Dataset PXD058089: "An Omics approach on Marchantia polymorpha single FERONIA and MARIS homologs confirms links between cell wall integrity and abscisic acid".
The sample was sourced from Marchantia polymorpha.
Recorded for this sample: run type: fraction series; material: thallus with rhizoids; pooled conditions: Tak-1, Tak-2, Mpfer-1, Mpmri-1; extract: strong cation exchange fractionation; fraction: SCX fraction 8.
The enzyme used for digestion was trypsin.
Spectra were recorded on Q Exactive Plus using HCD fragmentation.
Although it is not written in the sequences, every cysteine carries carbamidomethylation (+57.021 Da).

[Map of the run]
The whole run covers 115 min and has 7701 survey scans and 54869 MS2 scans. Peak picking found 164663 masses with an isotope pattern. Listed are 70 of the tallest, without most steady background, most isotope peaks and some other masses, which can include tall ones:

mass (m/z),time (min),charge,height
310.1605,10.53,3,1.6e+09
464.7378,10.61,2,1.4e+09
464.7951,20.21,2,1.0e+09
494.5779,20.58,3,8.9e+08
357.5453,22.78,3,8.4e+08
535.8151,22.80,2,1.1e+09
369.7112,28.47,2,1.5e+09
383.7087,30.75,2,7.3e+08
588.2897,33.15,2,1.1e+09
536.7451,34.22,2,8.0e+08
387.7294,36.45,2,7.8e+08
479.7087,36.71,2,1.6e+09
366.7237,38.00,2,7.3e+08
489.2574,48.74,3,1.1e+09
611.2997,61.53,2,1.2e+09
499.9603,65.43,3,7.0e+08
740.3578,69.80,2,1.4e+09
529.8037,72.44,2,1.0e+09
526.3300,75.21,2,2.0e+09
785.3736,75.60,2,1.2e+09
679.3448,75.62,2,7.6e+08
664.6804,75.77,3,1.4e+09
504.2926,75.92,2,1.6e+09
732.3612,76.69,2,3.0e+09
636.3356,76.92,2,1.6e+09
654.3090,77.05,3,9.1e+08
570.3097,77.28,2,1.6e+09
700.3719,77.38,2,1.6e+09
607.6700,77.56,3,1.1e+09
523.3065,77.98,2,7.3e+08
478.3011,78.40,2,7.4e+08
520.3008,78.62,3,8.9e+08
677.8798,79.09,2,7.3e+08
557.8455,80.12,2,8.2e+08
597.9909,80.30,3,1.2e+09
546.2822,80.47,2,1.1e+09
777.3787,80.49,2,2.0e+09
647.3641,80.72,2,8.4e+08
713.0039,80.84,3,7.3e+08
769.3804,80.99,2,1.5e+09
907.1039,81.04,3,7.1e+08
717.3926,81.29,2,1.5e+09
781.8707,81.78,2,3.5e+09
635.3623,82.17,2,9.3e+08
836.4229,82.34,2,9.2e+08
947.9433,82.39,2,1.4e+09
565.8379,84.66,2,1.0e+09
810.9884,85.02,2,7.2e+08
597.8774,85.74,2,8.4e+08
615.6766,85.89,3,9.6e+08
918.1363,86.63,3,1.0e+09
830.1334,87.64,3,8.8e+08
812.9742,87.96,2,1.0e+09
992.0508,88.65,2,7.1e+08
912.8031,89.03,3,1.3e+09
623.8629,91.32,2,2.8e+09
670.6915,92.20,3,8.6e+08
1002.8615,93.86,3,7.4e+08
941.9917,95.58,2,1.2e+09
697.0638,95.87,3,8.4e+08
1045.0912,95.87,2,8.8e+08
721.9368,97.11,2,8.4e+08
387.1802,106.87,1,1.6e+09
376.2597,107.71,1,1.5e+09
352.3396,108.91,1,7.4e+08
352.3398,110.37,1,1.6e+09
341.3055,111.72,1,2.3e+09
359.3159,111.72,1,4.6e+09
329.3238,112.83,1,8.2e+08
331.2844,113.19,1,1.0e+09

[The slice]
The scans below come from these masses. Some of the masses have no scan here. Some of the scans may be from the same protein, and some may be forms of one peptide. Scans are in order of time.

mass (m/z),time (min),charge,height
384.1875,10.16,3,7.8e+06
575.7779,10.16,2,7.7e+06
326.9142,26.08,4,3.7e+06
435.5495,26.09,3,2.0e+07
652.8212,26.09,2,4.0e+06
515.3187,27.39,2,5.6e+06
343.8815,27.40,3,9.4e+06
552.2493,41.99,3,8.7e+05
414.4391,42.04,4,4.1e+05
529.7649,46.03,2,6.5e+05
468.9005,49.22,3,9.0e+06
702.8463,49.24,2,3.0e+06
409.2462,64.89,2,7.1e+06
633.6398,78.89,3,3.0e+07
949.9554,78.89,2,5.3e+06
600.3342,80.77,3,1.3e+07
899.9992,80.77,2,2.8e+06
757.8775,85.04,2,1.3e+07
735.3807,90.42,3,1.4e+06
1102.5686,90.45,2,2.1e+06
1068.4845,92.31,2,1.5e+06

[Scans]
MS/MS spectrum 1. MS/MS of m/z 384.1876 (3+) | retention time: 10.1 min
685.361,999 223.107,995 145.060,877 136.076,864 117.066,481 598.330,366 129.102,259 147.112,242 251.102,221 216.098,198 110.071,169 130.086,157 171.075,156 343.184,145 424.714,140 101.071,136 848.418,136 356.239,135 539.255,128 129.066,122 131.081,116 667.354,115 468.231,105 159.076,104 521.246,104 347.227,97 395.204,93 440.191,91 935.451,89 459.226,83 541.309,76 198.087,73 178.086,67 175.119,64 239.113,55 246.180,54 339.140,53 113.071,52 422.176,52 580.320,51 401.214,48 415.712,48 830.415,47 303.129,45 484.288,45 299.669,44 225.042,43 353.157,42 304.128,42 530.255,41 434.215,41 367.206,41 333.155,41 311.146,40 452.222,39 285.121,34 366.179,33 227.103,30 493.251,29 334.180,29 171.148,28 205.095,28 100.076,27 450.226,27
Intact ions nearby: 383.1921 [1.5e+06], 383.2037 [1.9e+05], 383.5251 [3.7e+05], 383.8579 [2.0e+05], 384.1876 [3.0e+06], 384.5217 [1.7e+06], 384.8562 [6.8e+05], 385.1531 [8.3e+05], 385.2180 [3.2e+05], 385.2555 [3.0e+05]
Peak identities: 147.112 [y1 +K]; 246.180 [y2 +V]; 347.227 [y3 +T]; 484.288 [y4 +H]; 541.309 [y5 +G]; 598.330 [y6 +G]; 299.669 [y6^2+]; 685.361 [y7 +S]; 343.184 [y7^2+]; 848.418 [y8 +Y]; 424.714 [y8^2+]; 935.451 [y9 +S]; 468.231 [y9^2+]; 145.060 [b2 +SG]; 216.098 [b3 +A]; 303.129 [b4 +S]; 129.102 [y1-18]; 130.086 [y1-17]; 580.320 [y6-18]; 667.354 [y7-18]; 334.180 [y7-18^2+]; 830.415 [y8-18]; 415.712 [y8-18^2+]; 459.226 [y9-18^2+]; 198.087 [b3-18]; 285.121 [b4-18]; 117.066 [a2]; 101.071 [internal GA-28]; 129.066 [internal GA]; 131.081 [internal AS-28]; 159.076 [internal AS]; 223.107 [internal SY-28]; 239.113 [internal HT]; 251.102 [internal SY]; 339.140 [internal SGGH]; 353.157 [internal GGHT]; 395.204 [internal GHTV]; 110.071 [H immonium]; 136.076 [Y immonium]
Putative peptide: SGASYSGGHTVK
Probability: 99%
Next best: none close
Source protein: Probable glucan 1,3-alpha-glucosidase (AXG93_2139s1020, A0A176WKH6)

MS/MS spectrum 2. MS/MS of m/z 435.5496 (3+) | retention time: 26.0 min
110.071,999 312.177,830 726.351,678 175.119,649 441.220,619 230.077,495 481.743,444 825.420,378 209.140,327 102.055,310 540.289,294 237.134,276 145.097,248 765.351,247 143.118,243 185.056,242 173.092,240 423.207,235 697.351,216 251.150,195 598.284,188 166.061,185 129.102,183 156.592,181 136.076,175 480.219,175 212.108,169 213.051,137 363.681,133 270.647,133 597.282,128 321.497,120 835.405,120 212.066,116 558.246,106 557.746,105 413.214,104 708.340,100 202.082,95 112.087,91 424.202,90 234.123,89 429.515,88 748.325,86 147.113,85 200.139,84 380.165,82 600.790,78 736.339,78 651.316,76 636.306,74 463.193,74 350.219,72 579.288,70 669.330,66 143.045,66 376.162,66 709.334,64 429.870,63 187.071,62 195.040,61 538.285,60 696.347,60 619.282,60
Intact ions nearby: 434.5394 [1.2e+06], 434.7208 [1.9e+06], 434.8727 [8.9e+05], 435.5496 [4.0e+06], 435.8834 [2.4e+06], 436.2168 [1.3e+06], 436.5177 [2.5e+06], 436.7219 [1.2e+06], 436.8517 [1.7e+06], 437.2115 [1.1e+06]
Peak identities: 175.119 [y1 +R]; 312.177 [y2 +H]; 156.592 [y2^2+]; 441.220 [y3 +E]; 540.289 [y4 +V]; 270.647 [y4^2+]; 669.330 [y5 +E]; 726.351 [y6 +G]; 363.681 [y6^2+]; 825.420 [y7 +V]; 413.214 [y7^2+]; 481.743 [y8^2+ +H]; 321.497 [y8^3+]; 538.285 [y9^2+ +I]; 230.077 [b2 +DN]; 480.219 [b4 +IH]; 579.288 [b5 +V]; 636.306 [b6 +G]; 765.351 [b7 +E]; 423.207 [y3-18]; 212.108 [y3-18^2+]; 651.316 [y5-18]; 708.340 [y6-18]; 212.066 [b2-18]; 213.051 [b2-17]; 463.193 [b4-17]; 619.282 [b6-17]; 748.325 [b7-17]; 202.082 [a2]; 429.870 [precursor-17^3+]; 187.071 [internal GE]; 209.140 [internal HV-28]; 237.134 [internal HV]; 251.150 [internal IH]; 350.219 [internal IHV]; 102.055 [E immonium]; 110.071 [H immonium]; 112.087 [R-17 immonium]
Putative peptide: DNIHVGEVEHR
Probability: 99%
Next best: none close
Source protein: Probable glucan 1,3-alpha-glucosidase (AXG93_2139s1020, A0A176WKH6)

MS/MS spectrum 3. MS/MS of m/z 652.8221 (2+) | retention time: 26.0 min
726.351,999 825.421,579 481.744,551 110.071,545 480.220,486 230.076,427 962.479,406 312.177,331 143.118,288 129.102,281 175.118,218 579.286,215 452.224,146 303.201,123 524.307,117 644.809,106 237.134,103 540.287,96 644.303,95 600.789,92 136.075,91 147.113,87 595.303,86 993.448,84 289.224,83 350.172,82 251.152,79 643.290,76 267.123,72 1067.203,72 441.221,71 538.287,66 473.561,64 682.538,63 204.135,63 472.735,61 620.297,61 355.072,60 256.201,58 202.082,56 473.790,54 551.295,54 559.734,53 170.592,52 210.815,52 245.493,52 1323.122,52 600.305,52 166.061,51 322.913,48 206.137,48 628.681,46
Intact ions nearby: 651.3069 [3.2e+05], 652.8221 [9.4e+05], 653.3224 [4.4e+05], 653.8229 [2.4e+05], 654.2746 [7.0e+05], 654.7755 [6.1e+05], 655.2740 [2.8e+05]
Same neutral mass as scan 2, in a different charge state and at about the same time. Shared peaks include that scan's y1, y2, y3, y4, y6, y7, y8^2+ and y9^2+.
Peak identities: 175.118 [y1 +R]; 312.177 [y2 +H]; 441.221 [y3 +E]; 540.287 [y4 +V]; 726.351 [y6 +GE]; 825.421 [y7 +V]; 962.479 [y8 +H]; 481.744 [y8^2+]; 538.287 [y9^2+ +I]; 595.303 [y10^2+ +N]; 230.076 [b2 +DN]; 480.220 [b4 +IH]; 579.286 [b5 +V]; 472.735 [y8-18^2+]; 202.082 [a2]; 452.224 [a4]; 551.295 [a5]; 644.303 [precursor-17^2+]; 237.134 [internal HV]; 251.152 [internal IH]; 110.071 [H immonium]; 644.809 [precursor-17^2+ M+1]
Putative peptide: DNIHVGEVEHR
Probability: 99%
Next best: none close
Source protein: Probable glucan 1,3-alpha-glucosidase (AXG93_2139s1020, A0A176WKH6)

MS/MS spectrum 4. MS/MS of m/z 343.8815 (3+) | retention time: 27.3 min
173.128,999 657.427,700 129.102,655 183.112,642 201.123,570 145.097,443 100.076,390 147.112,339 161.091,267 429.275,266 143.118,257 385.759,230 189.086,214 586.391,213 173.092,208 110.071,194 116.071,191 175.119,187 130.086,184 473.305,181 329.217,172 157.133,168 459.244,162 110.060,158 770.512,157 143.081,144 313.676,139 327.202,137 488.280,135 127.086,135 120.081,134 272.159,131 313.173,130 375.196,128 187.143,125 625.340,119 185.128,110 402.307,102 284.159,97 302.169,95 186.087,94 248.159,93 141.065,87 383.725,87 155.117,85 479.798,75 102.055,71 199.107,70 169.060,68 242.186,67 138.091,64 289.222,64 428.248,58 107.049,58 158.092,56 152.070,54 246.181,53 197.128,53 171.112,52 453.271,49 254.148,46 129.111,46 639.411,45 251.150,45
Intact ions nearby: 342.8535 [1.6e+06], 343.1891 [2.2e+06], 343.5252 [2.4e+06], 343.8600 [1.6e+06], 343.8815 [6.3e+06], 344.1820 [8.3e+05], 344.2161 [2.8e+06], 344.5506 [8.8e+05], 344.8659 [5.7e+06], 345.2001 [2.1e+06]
Peak identities: 147.112 [y1 +K]; 248.159 [y2 +T]; 473.305 [y4 +KP]; 586.391 [y5 +L]; 657.427 [y6 +A]; 329.217 [y6^2+]; 770.512 [y7 +L]; 385.759 [y7^2+]; 429.275 [y8^2+ +S]; 479.798 [y9^2+ +T]; 173.092 [b2 +AT]; 129.102 [y1-18]; 130.086 [y1-17]; 116.071 [y2-17^2+]; 327.202 [y3-18]; 639.411 [y6-18]; 145.097 [a2]; 254.148 [internal SLA-18]; 272.159 [internal SLA]; 284.159 [internal TSL-18]; 302.169 [internal TSL]
Putative peptide: ATSLALKPTK
Probability: 99%
Next best: none close
Source protein: Probable glucan 1,3-alpha-glucosidase (AXG93_2139s1020, A0A176WKH6)

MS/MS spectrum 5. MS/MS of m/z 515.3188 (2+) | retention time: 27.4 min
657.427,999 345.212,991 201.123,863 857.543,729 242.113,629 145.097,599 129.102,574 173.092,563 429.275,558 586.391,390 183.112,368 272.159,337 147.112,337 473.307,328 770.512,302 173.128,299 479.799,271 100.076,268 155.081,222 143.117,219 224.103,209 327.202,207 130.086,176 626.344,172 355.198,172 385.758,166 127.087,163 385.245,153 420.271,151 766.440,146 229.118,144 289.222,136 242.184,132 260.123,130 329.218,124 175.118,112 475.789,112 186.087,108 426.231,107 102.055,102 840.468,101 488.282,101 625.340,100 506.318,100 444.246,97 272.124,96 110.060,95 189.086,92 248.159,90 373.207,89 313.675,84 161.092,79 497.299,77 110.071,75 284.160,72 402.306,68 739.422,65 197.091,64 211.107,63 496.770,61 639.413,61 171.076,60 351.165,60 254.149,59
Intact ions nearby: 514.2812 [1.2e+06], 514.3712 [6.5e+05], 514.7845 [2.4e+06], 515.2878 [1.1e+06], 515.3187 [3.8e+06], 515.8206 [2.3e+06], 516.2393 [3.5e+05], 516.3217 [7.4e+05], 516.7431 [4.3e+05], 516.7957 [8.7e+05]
The same neutral mass as scan 4, at another charge and at about the same time. The peaks in common include scan 4's y4, y5, y6, y6^2+, y7, y7^2+, y8^2+ and y9^2+.
Peak identities: 147.112 [y1 +K]; 248.159 [y2 +T]; 345.212 [y3 +P]; 473.307 [y4 +K]; 586.391 [y5 +L]; 657.427 [y6 +A]; 329.218 [y6^2+]; 770.512 [y7 +L]; 385.758 [y7^2+]; 857.543 [y8 +S]; 429.275 [y8^2+]; 479.799 [y9^2+ +T]; 173.092 [b2 +AT]; 260.123 [b3 +S]; 373.207 [b4 +L]; 444.246 [b5 +A]; 129.102 [y1-18]; 130.086 [y1-17]; 327.202 [y3-18]; 639.413 [y6-18]; 420.271 [y8-18^2+]; 155.081 [b2-18]; 242.113 [b3-18]; 355.198 [b4-18]; 426.231 [b5-18]; 145.097 [a2]; 161.092 [internal TS-28]; 171.076 [internal TS-18]; 173.128 [internal SL-28]; 183.112 [internal SL-18]; 189.086 [internal TS]; 201.123 [internal SL]; 242.184 [internal LK]; 254.149 [internal SLA-18]; 272.159 [internal SLA]; 385.245 [internal SLAL]
Putative peptide: ATSLALKPTK
Probability: 99%
Next best: none close
Source protein: Probable glucan 1,3-alpha-glucosidase (AXG93_2139s1020, A0A176WKH6)

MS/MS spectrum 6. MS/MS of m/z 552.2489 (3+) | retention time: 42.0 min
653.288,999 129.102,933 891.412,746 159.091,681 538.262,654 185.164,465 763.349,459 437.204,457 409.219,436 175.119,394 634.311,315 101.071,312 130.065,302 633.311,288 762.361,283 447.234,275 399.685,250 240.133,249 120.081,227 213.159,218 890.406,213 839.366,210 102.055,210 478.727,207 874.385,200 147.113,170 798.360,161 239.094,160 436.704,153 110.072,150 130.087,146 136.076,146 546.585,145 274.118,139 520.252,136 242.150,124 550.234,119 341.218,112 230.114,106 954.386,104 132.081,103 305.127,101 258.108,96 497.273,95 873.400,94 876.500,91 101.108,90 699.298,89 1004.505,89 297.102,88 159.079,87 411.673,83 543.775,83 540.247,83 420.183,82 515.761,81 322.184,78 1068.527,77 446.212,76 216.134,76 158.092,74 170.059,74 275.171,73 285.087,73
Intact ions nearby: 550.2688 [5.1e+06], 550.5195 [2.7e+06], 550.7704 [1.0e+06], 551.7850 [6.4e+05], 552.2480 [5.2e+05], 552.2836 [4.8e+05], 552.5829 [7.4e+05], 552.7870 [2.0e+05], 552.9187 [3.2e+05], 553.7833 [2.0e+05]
Peak identities: 175.119 [y1 +R]; 322.184 [y2 +F]; 409.219 [y3 +S]; 538.262 [y4 +E]; 653.288 [y5 +D]; 839.366 [y6 +W]; 420.183 [y6^2+]; 954.386 [y7 +D]; 699.298 [y11^2+]; 763.349 [y12^2+ +K]; 158.092 [y1-17]; 520.252 [y4-18]; 411.673 [y6-17^2+]; 240.133 [b2-18]; 497.273 [b4-18]; 798.360 [b7-18]; 399.685 [b7-18^2+]; 550.234 [b9-18^2+]; 102.055 [a1]; 101.108 [K immonium]; 120.081 [F immonium]; 159.091 [W immonium]
Putative peptide: EKKEGEDWDESFR
Probability: 99%
Next best: none close
Source protein: Probable glucan 1,3-alpha-glucosidase (AXG93_2139s1020, A0A176WKH6)

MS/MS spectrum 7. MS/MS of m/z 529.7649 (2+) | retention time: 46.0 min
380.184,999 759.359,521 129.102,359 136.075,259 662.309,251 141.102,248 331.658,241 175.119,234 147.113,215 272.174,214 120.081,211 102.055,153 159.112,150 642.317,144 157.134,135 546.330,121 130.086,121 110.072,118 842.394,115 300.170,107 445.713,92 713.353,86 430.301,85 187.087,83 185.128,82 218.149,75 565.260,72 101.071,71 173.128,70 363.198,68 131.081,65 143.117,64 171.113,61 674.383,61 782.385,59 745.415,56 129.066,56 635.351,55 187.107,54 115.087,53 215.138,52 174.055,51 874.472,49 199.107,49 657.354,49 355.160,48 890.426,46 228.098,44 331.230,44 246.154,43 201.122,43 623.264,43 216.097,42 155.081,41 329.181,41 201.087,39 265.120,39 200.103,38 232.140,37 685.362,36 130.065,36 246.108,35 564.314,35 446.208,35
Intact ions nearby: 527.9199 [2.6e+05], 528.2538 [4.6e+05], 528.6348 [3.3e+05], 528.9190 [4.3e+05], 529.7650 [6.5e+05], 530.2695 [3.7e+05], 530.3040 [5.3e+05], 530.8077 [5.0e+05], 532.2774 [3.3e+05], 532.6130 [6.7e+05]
Peak identities: 175.119 [y1 +R]; 363.198 [y3 +ST]; 565.260 [y5 +SD]; 662.309 [y6 +P]; 331.658 [y6^2+]; 759.359 [y7 +P]; 380.184 [y7^2+]; 300.170 [b2 +LW]; 272.174 [a2]
Putative peptide: LWPPSDSTR
Probability: 90%
Next best: none close
Source protein: WPP domain-containing protein (AXG93_1543s1190, A0A176VYM4)

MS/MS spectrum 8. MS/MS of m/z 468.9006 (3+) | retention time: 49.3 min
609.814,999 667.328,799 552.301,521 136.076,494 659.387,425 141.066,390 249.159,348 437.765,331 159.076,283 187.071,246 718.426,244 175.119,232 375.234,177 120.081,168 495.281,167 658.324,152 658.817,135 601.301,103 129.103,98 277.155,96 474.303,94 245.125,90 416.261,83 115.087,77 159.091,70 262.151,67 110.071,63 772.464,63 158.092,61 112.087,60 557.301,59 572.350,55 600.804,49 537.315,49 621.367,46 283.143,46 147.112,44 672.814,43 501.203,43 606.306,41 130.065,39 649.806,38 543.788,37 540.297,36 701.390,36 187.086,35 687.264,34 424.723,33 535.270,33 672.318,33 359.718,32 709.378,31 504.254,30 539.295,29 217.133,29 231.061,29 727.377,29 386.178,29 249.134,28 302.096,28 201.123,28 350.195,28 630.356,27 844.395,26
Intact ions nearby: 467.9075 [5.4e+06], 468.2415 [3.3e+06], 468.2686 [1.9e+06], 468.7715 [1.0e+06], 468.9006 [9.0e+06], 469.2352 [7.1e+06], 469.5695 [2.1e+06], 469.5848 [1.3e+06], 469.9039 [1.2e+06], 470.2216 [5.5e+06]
Peak identities: 175.119 [y1 +R]; 262.151 [y2 +S]; 375.234 [y3 +L]; 474.303 [y4 +V]; 621.367 [y5 +F]; 718.426 [y6 +P]; 359.718 [y6^2+]; 437.765 [y7^2+ +R]; 495.281 [y8^2+ +D]; 552.301 [y9^2+ +N]; 609.814 [y10^2+ +D]; 667.328 [y11^2+ +D]; 187.071 [b2 +AD]; 302.096 [b3 +D]; 687.264 [b6 +NDR]; 158.092 [y1-17]; 245.125 [y2-17]; 543.788 [y9-17^2+]; 600.804 [y10-18^2+]; 601.301 [y10-17^2+]; 658.324 [y11-18^2+]; 658.817 [y11-17^2+]; 159.076 [a2]; 201.123 [internal LS]; 231.061 [internal DD]; 386.178 [internal NDR]; 501.203 [internal DNDR]; 112.087 [R-17 immonium]; 120.081 [F immonium]
Putative peptide: ADDNDRPFVLSR
Probability: 99%
Next best: none close
Source protein: Probable glucan 1,3-alpha-glucosidase (AXG93_2139s1020, A0A176WKH6)
Probable second peptide in the scan: YLSGVGIAR, charge 2, m/z 468.27; its peaks: 277.155 [b2]; 416.261 [y4]; 572.350 [y6]; 659.387 [y7]; 772.464 [y8]

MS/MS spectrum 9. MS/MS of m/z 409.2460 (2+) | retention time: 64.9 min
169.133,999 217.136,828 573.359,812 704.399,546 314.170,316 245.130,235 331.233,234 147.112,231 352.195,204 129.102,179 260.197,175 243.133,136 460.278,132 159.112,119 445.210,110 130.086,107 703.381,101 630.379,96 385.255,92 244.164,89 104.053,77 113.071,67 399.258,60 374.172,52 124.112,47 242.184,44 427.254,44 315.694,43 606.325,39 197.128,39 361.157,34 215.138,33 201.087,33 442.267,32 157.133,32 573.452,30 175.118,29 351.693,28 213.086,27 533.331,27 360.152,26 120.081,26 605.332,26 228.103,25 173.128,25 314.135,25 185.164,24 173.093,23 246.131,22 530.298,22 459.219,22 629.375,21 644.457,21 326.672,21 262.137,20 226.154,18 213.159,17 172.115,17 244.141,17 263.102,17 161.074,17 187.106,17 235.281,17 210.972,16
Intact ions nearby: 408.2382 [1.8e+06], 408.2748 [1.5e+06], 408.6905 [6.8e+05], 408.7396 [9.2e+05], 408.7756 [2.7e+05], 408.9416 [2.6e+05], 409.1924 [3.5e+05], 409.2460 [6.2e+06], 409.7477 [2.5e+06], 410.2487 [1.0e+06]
Peak identities: 147.112 [y1 +K]; 260.197 [y2 +L]; 331.233 [y3 +A]; 460.278 [y4 +E]; 573.359 [y5 +L]; 704.399 [y6 +M]; 245.130 [b2 +LM]; 129.102 [y1-18]; 130.086 [y1-17]; 242.184 [y2-18]; 442.267 [y4-18]; 217.136 [a2]; 173.093 [internal EA-28]; 201.087 [internal EA]; 215.138 [internal LE-28]; 243.133 [internal LE]; 314.170 [internal LEA]; 374.172 [internal MLE]; 427.254 [internal LEAL]; 445.210 [internal MLEA]; 104.053 [M immonium]
Putative peptide: LMLEALK
Probability: 99%
Next best: none close
Source protein: WPP domain-containing protein (AXG93_1543s1190, A0A176VYM4)

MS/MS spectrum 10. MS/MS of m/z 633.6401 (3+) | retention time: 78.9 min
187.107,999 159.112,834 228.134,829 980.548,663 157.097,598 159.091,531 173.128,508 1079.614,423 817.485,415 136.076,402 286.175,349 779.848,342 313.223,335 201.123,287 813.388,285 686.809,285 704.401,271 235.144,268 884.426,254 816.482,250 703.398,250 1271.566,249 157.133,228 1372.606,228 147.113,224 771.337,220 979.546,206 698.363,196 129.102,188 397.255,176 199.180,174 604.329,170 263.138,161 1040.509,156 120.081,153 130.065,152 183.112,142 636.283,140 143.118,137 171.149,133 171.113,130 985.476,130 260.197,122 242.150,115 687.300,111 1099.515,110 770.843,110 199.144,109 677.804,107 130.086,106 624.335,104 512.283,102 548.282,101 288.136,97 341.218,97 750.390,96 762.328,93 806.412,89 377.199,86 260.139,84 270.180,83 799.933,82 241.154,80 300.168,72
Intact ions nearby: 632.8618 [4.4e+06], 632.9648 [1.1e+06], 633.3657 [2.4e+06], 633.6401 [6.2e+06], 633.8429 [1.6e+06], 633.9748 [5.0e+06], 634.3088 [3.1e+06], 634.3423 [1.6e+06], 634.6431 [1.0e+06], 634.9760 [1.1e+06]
Peak identities: 147.113 [y1 +K]; 260.197 [y2 +L]; 397.255 [y3 +H]; 512.283 [y4 +D]; 698.363 [y5 +W]; 813.388 [y6 +D]; 884.426 [y7 +A]; 985.476 [y8 +T]; 1099.515 [y9 +N]; 1271.566 [y11 +GD]; 636.283 [y11^2+]; 1372.606 [y12 +T]; 686.809 [y12^2+]; 779.848 [y13^2+ +W]; 157.097 [b2 +VG]; 228.134 [b3 +A]; 341.218 [b4 +I]; 130.086 [y1-17]; 677.804 [y12-18^2+]; 770.843 [y13-18^2+]; 771.337 [y13-17^2+]; 129.102 [a2]; 313.223 [a4]; 242.150 [internal GAI]; 159.091 [W immonium]
Putative peptide: VGAIWTGDNTADWDHLK
Probability: 99%
Next best: none close
Source protein: Probable glucan 1,3-alpha-glucosidase (AXG93_2139s1020, A0A176WKH6)
Probable second peptide in the scan: SVVYLVNLTEK, charge 2, m/z 632.86; its peaks: 187.107 [b2]; 286.175 [b3]; 377.199 [y3]; 604.329 [y5]; 703.398 [y6]; 816.482 [y7]; 979.546 [y8]

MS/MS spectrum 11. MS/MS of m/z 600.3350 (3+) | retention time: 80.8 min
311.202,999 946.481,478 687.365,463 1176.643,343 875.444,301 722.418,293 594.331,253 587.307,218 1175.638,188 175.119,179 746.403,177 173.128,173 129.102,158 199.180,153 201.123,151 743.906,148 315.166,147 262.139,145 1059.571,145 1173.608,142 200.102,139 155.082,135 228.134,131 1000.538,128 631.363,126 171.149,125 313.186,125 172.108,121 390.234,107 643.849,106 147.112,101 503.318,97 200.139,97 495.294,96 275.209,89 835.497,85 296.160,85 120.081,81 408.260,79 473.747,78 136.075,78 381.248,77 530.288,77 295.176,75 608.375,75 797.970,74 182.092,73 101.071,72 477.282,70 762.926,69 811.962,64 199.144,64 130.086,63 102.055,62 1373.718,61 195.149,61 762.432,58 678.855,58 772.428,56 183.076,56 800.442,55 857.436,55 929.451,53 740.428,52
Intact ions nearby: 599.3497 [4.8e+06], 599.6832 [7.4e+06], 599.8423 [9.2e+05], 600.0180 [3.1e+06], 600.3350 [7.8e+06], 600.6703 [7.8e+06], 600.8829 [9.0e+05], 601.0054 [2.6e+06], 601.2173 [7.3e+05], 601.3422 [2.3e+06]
Peak identities: 147.112 [y1 +K]; 262.139 [y2 +D]; 390.234 [y3 +K]; 503.318 [y4 +L]; 746.403 [y6 +NE]; 875.444 [y7 +E]; 946.481 [y8 +A]; 473.747 [y8^2+]; 1059.571 [y9 +L]; 530.288 [y9^2+]; 1173.608 [y10 +N]; 587.307 [y10^2+]; 643.849 [y11^2+ +L]; 1373.718 [y12 +S]; 687.365 [y12^2+]; 743.906 [y13^2+ +I]; 800.442 [y14^2+ +L]; 200.102 [b2 +QA]; 313.186 [b3 +L]; 740.428 [b7]; 129.102 [y1-18]; 130.086 [y1-17]; 857.436 [y7-18]; 929.451 [y8-17]; 678.855 [y12-17^2+]; 182.092 [b2-18]; 183.076 [b2-17]; 295.176 [b3-18]; 296.160 [b3-17]; 408.260 [b4-18]; 495.294 [b5-18]; 608.375 [b6-18]; 722.418 [b7-18]; 835.497 [b8-18]; 101.071 [a1]; 172.108 [a2]; 594.331 [precursor-18^3+]; 173.128 [internal IS-28]; 200.139 [internal LN-28]; 201.123 [internal IS]; 228.134 [internal LN]; 315.166 [internal SLN]; 102.055 [E immonium]
Putative peptide: QALISLNLAENELKDK
Probability: 99%
Next best: none close
Source protein: WPP domain-containing protein (AXG93_1543s1190, A0A176VYM4)

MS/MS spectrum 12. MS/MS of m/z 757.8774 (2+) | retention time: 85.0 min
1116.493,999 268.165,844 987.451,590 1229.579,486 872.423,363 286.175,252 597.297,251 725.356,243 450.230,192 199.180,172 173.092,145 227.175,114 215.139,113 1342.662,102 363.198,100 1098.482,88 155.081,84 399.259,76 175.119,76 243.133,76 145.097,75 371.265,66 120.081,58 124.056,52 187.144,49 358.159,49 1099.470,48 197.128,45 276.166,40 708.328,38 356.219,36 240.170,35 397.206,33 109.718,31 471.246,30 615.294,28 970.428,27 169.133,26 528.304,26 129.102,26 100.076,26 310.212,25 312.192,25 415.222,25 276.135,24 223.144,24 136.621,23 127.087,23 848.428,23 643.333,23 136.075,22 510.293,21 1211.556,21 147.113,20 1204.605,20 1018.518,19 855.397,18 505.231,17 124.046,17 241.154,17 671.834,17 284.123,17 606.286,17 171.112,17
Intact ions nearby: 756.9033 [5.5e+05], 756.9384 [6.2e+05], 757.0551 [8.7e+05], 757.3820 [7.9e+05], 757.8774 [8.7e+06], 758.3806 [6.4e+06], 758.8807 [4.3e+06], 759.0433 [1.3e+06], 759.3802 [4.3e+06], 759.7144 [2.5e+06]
Peak identities: 175.119 [y1 +R]; 276.166 [y2 +T]; 363.198 [y3 +S]; 450.230 [y4 +S]; 597.297 [y5 +F]; 725.356 [y6 +Q]; 872.423 [y7 +F]; 987.451 [y8 +D]; 1116.493 [y9 +E]; 1229.579 [y10 +L]; 615.294 [y10^2+]; 1342.662 [y11 +L]; 671.834 [y11^2+]; 173.092 [b2 +AT]; 286.175 [b3 +L]; 399.259 [b4 +L]; 528.304 [b5 +E]; 643.333 [b6 +D]; 708.328 [y6-17]; 855.397 [y7-17]; 970.428 [y8-17]; 1098.482 [y9-18]; 1099.470 [y9-17]; 1211.556 [y10-18]; 606.286 [y10-18^2+]; 155.081 [b2-18]; 268.165 [b3-18]; 510.293 [b5-18]; 145.097 [a2]; 371.265 [a4]; 187.144 [internal TL-28]; 197.128 [internal TL-18]; 199.180 [internal LL-28]; 215.139 [internal TL]; 227.175 [internal LL]; 243.133 [internal LE]; 276.135 [internal FQ]; 356.219 [internal LLE]; 358.159 [internal LED]; 471.246 [internal LLED]; 505.231 [internal LEDF]; 120.081 [F immonium]
Putative peptide: ATLLEDFQFSSTR
Probability: 99%
Next best: none close
Source protein: WPP domain-containing protein (AXG93_1543s1190, A0A176VYM4)

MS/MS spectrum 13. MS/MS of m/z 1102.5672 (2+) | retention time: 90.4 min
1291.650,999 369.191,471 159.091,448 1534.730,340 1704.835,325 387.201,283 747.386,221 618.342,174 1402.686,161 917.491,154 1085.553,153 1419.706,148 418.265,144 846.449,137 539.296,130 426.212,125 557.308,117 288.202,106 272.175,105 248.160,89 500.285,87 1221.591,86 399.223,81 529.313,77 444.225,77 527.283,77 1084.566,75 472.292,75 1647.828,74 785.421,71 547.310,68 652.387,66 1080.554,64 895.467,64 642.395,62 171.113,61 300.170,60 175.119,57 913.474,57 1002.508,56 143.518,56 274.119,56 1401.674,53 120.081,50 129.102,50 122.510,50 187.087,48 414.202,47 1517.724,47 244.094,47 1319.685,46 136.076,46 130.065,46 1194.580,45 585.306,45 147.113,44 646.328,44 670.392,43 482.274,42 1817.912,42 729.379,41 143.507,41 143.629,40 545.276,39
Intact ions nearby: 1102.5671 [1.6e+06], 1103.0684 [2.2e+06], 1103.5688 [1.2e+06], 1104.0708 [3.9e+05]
Peak identities: 147.113 [y1 +K]; 248.160 [y2 +T]; 418.265 [y4 +GL]; 547.310 [y5 +E]; 618.342 [y6 +A]; 747.386 [y7 +E]; 846.449 [y8 +V]; 917.491 [y9 +A]; 1080.554 [y10 +Y]; 1194.580 [y11 +N]; 1291.650 [y12 +P]; 646.328 [y12^2+]; 1419.706 [y13 +Q]; 1534.730 [y14 +D]; 1647.828 [y15 +L]; 1704.835 [y16 +G]; 1817.912 [y17 +L]; 1002.508 [y18^2+ +W]; 387.201 [b3 +LSW]; 500.285 [b4 +L]; 557.308 [b5 +G]; 670.392 [b6 +L]; 785.421 [b7 +D]; 913.474 [b8 +Q]; 129.102 [y1-18]; 729.379 [y7-18]; 1402.686 [y13-17]; 1517.724 [y14-17]; 369.191 [b3-18]; 482.274 [b4-18]; 539.296 [b5-18]; 652.387 [b6-18]; 895.467 [b8-18]; 472.292 [a4]; 529.313 [a5]; 642.395 [a6]; 171.113 [internal LG]; 244.094 [internal DQ]; 272.175 [internal WL-28]; 274.119 [internal SW]; 300.170 [internal WL]; 399.223 [internal LGLD]; 444.225 [internal SWLG]; 136.076 [Y immonium]; 159.091 [W immonium]
Putative peptide: LSWLGLDQPNYAVEAEGLTK
Probability: 99%
Next best: none close
Source protein: Uncharacterized protein (AXG93_2891s1480, A0A176WNF6)

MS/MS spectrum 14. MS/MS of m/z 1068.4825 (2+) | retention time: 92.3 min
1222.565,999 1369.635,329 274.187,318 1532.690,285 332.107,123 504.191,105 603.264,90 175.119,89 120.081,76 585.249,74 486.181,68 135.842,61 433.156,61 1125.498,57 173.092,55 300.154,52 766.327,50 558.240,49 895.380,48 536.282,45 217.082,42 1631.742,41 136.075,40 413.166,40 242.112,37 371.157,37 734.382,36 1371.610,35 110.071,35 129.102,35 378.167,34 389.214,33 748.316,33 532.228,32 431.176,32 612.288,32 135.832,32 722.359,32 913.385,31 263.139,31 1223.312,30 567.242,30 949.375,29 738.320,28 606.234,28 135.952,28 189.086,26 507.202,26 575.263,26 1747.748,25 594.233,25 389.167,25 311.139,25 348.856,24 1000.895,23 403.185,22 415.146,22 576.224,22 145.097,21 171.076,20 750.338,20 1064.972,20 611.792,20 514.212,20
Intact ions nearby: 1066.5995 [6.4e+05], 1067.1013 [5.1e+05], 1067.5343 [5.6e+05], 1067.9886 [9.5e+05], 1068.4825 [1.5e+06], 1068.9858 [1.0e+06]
Peak identities: 175.119 [y1 +R]; 274.187 [y2 +V]; 389.214 [y3 +D]; 536.282 [y4 +F]; 722.359 [y5 +W]; 1125.498 [y9]; 1222.565 [y10 +P]; 611.792 [y10^2+]; 1369.635 [y11 +F]; 1532.690 [y12 +Y]; 1631.742 [y13 +V]; 173.092 [b2 +AT]; 389.167 [b4 +SE]; 504.191 [b5 +D]; 603.264 [b6 +V]; 766.327 [b7 +Y]; 913.385 [b8 +F]; 242.112 [b3-18]; 371.157 [b4-18]; 486.181 [b5-18]; 585.249 [b6-18]; 748.316 [b7-18]; 895.380 [b8-18]; 145.097 [a2]; 575.263 [a6]; 171.076 [internal TS-18]; 189.086 [internal TS]; 217.082 [internal SE]; 263.139 [internal VY]; 311.139 [internal YF]; 332.107 [internal SED]; 378.167 [internal DVY]; 431.176 [internal SEDV]; 433.156 [internal TSED]; 120.081 [F immonium]; 136.075 [Y immonium]; 612.288 [y10^2+ M+1]
Putative peptide: ATSEDVYFPGSQMWFDVR isolated at M+1
Probability: 99%
Next best: none close
Source protein: Probable glucan 1,3-alpha-glucosidase (AXG93_2139s1020, A0A176WKH6)

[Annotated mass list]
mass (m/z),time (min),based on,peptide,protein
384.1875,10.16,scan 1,SGASYSGGHTVK,"Probable glucan 1,3-alpha-glucosidase (A0A176WKH6)"
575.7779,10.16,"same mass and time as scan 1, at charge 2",SGASYSGGHTVK,"Probable glucan 1,3-alpha-glucosidase (A0A176WKH6)"
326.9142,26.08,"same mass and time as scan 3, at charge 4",DNIHVGEVEHR,"Probable glucan 1,3-alpha-glucosidase (A0A176WKH6)"
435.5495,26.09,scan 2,DNIHVGEVEHR,"Probable glucan 1,3-alpha-glucosidase (A0A176WKH6)"
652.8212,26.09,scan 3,DNIHVGEVEHR,"Probable glucan 1,3-alpha-glucosidase (A0A176WKH6)"
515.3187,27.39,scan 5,ATSLALKPTK,"Probable glucan 1,3-alpha-glucosidase (A0A176WKH6)"
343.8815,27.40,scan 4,ATSLALKPTK,"Probable glucan 1,3-alpha-glucosidase (A0A176WKH6)"
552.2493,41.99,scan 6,EKKEGEDWDESFR,"Probable glucan 1,3-alpha-glucosidase (A0A176WKH6)"
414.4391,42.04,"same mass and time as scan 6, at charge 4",EKKEGEDWDESFR,"Probable glucan 1,3-alpha-glucosidase (A0A176WKH6)"
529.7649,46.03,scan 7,LWPPSDSTR,WPP domain-containing protein (A0A176VYM4)
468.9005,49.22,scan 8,ADDNDRPFVLSR,"Probable glucan 1,3-alpha-glucosidase (A0A176WKH6)"
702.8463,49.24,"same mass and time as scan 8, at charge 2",ADDNDRPFVLSR,"Probable glucan 1,3-alpha-glucosidase (A0A176WKH6)"
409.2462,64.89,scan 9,LMLEALK,WPP domain-containing protein (A0A176VYM4)
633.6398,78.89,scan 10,VGAIWTGDNTADWDHLK,"Probable glucan 1,3-alpha-glucosidase (A0A176WKH6)"
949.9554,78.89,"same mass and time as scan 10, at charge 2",VGAIWTGDNTADWDHLK,"Probable glucan 1,3-alpha-glucosidase (A0A176WKH6)"
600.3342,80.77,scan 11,QALISLNLAENELKDK,WPP domain-containing protein (A0A176VYM4)
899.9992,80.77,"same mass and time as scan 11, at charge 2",QALISLNLAENELKDK,WPP domain-containing protein (A0A176VYM4)
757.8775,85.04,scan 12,ATLLEDFQFSSTR,WPP domain-containing protein (A0A176VYM4)
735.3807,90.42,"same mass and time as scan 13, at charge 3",LSWLGLDQPNYAVEAEGLTK,Uncharacterized protein (A0A176WNF6)
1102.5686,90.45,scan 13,LSWLGLDQPNYAVEAEGLTK,Uncharacterized protein (A0A176WNF6)
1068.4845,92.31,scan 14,ATSEDVYFPGSQMWFDVR isolated at M+1,"Probable glucan 1,3-alpha-glucosidase (A0A176WKH6)"

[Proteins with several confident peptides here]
- Scans 1, 2, 3, 4, 5, 6, 8, 10 and 14: 7 peptides of Probable glucan 1,3-alpha-glucosidase (AXG93_2139s1020, A0A176WKH6). These scans cover residues 223-235, 267-276, 555-565, 587-598, 607-623 and 758-787 of its 951 residues.
- Scans 7, 9, 11 and 12: 4 peptides of WPP domain-containing protein (AXG93_1543s1190, A0A176VYM4). These scans cover residues 13-21, 87-93, 289-301 and 403-418 of its 531 residues.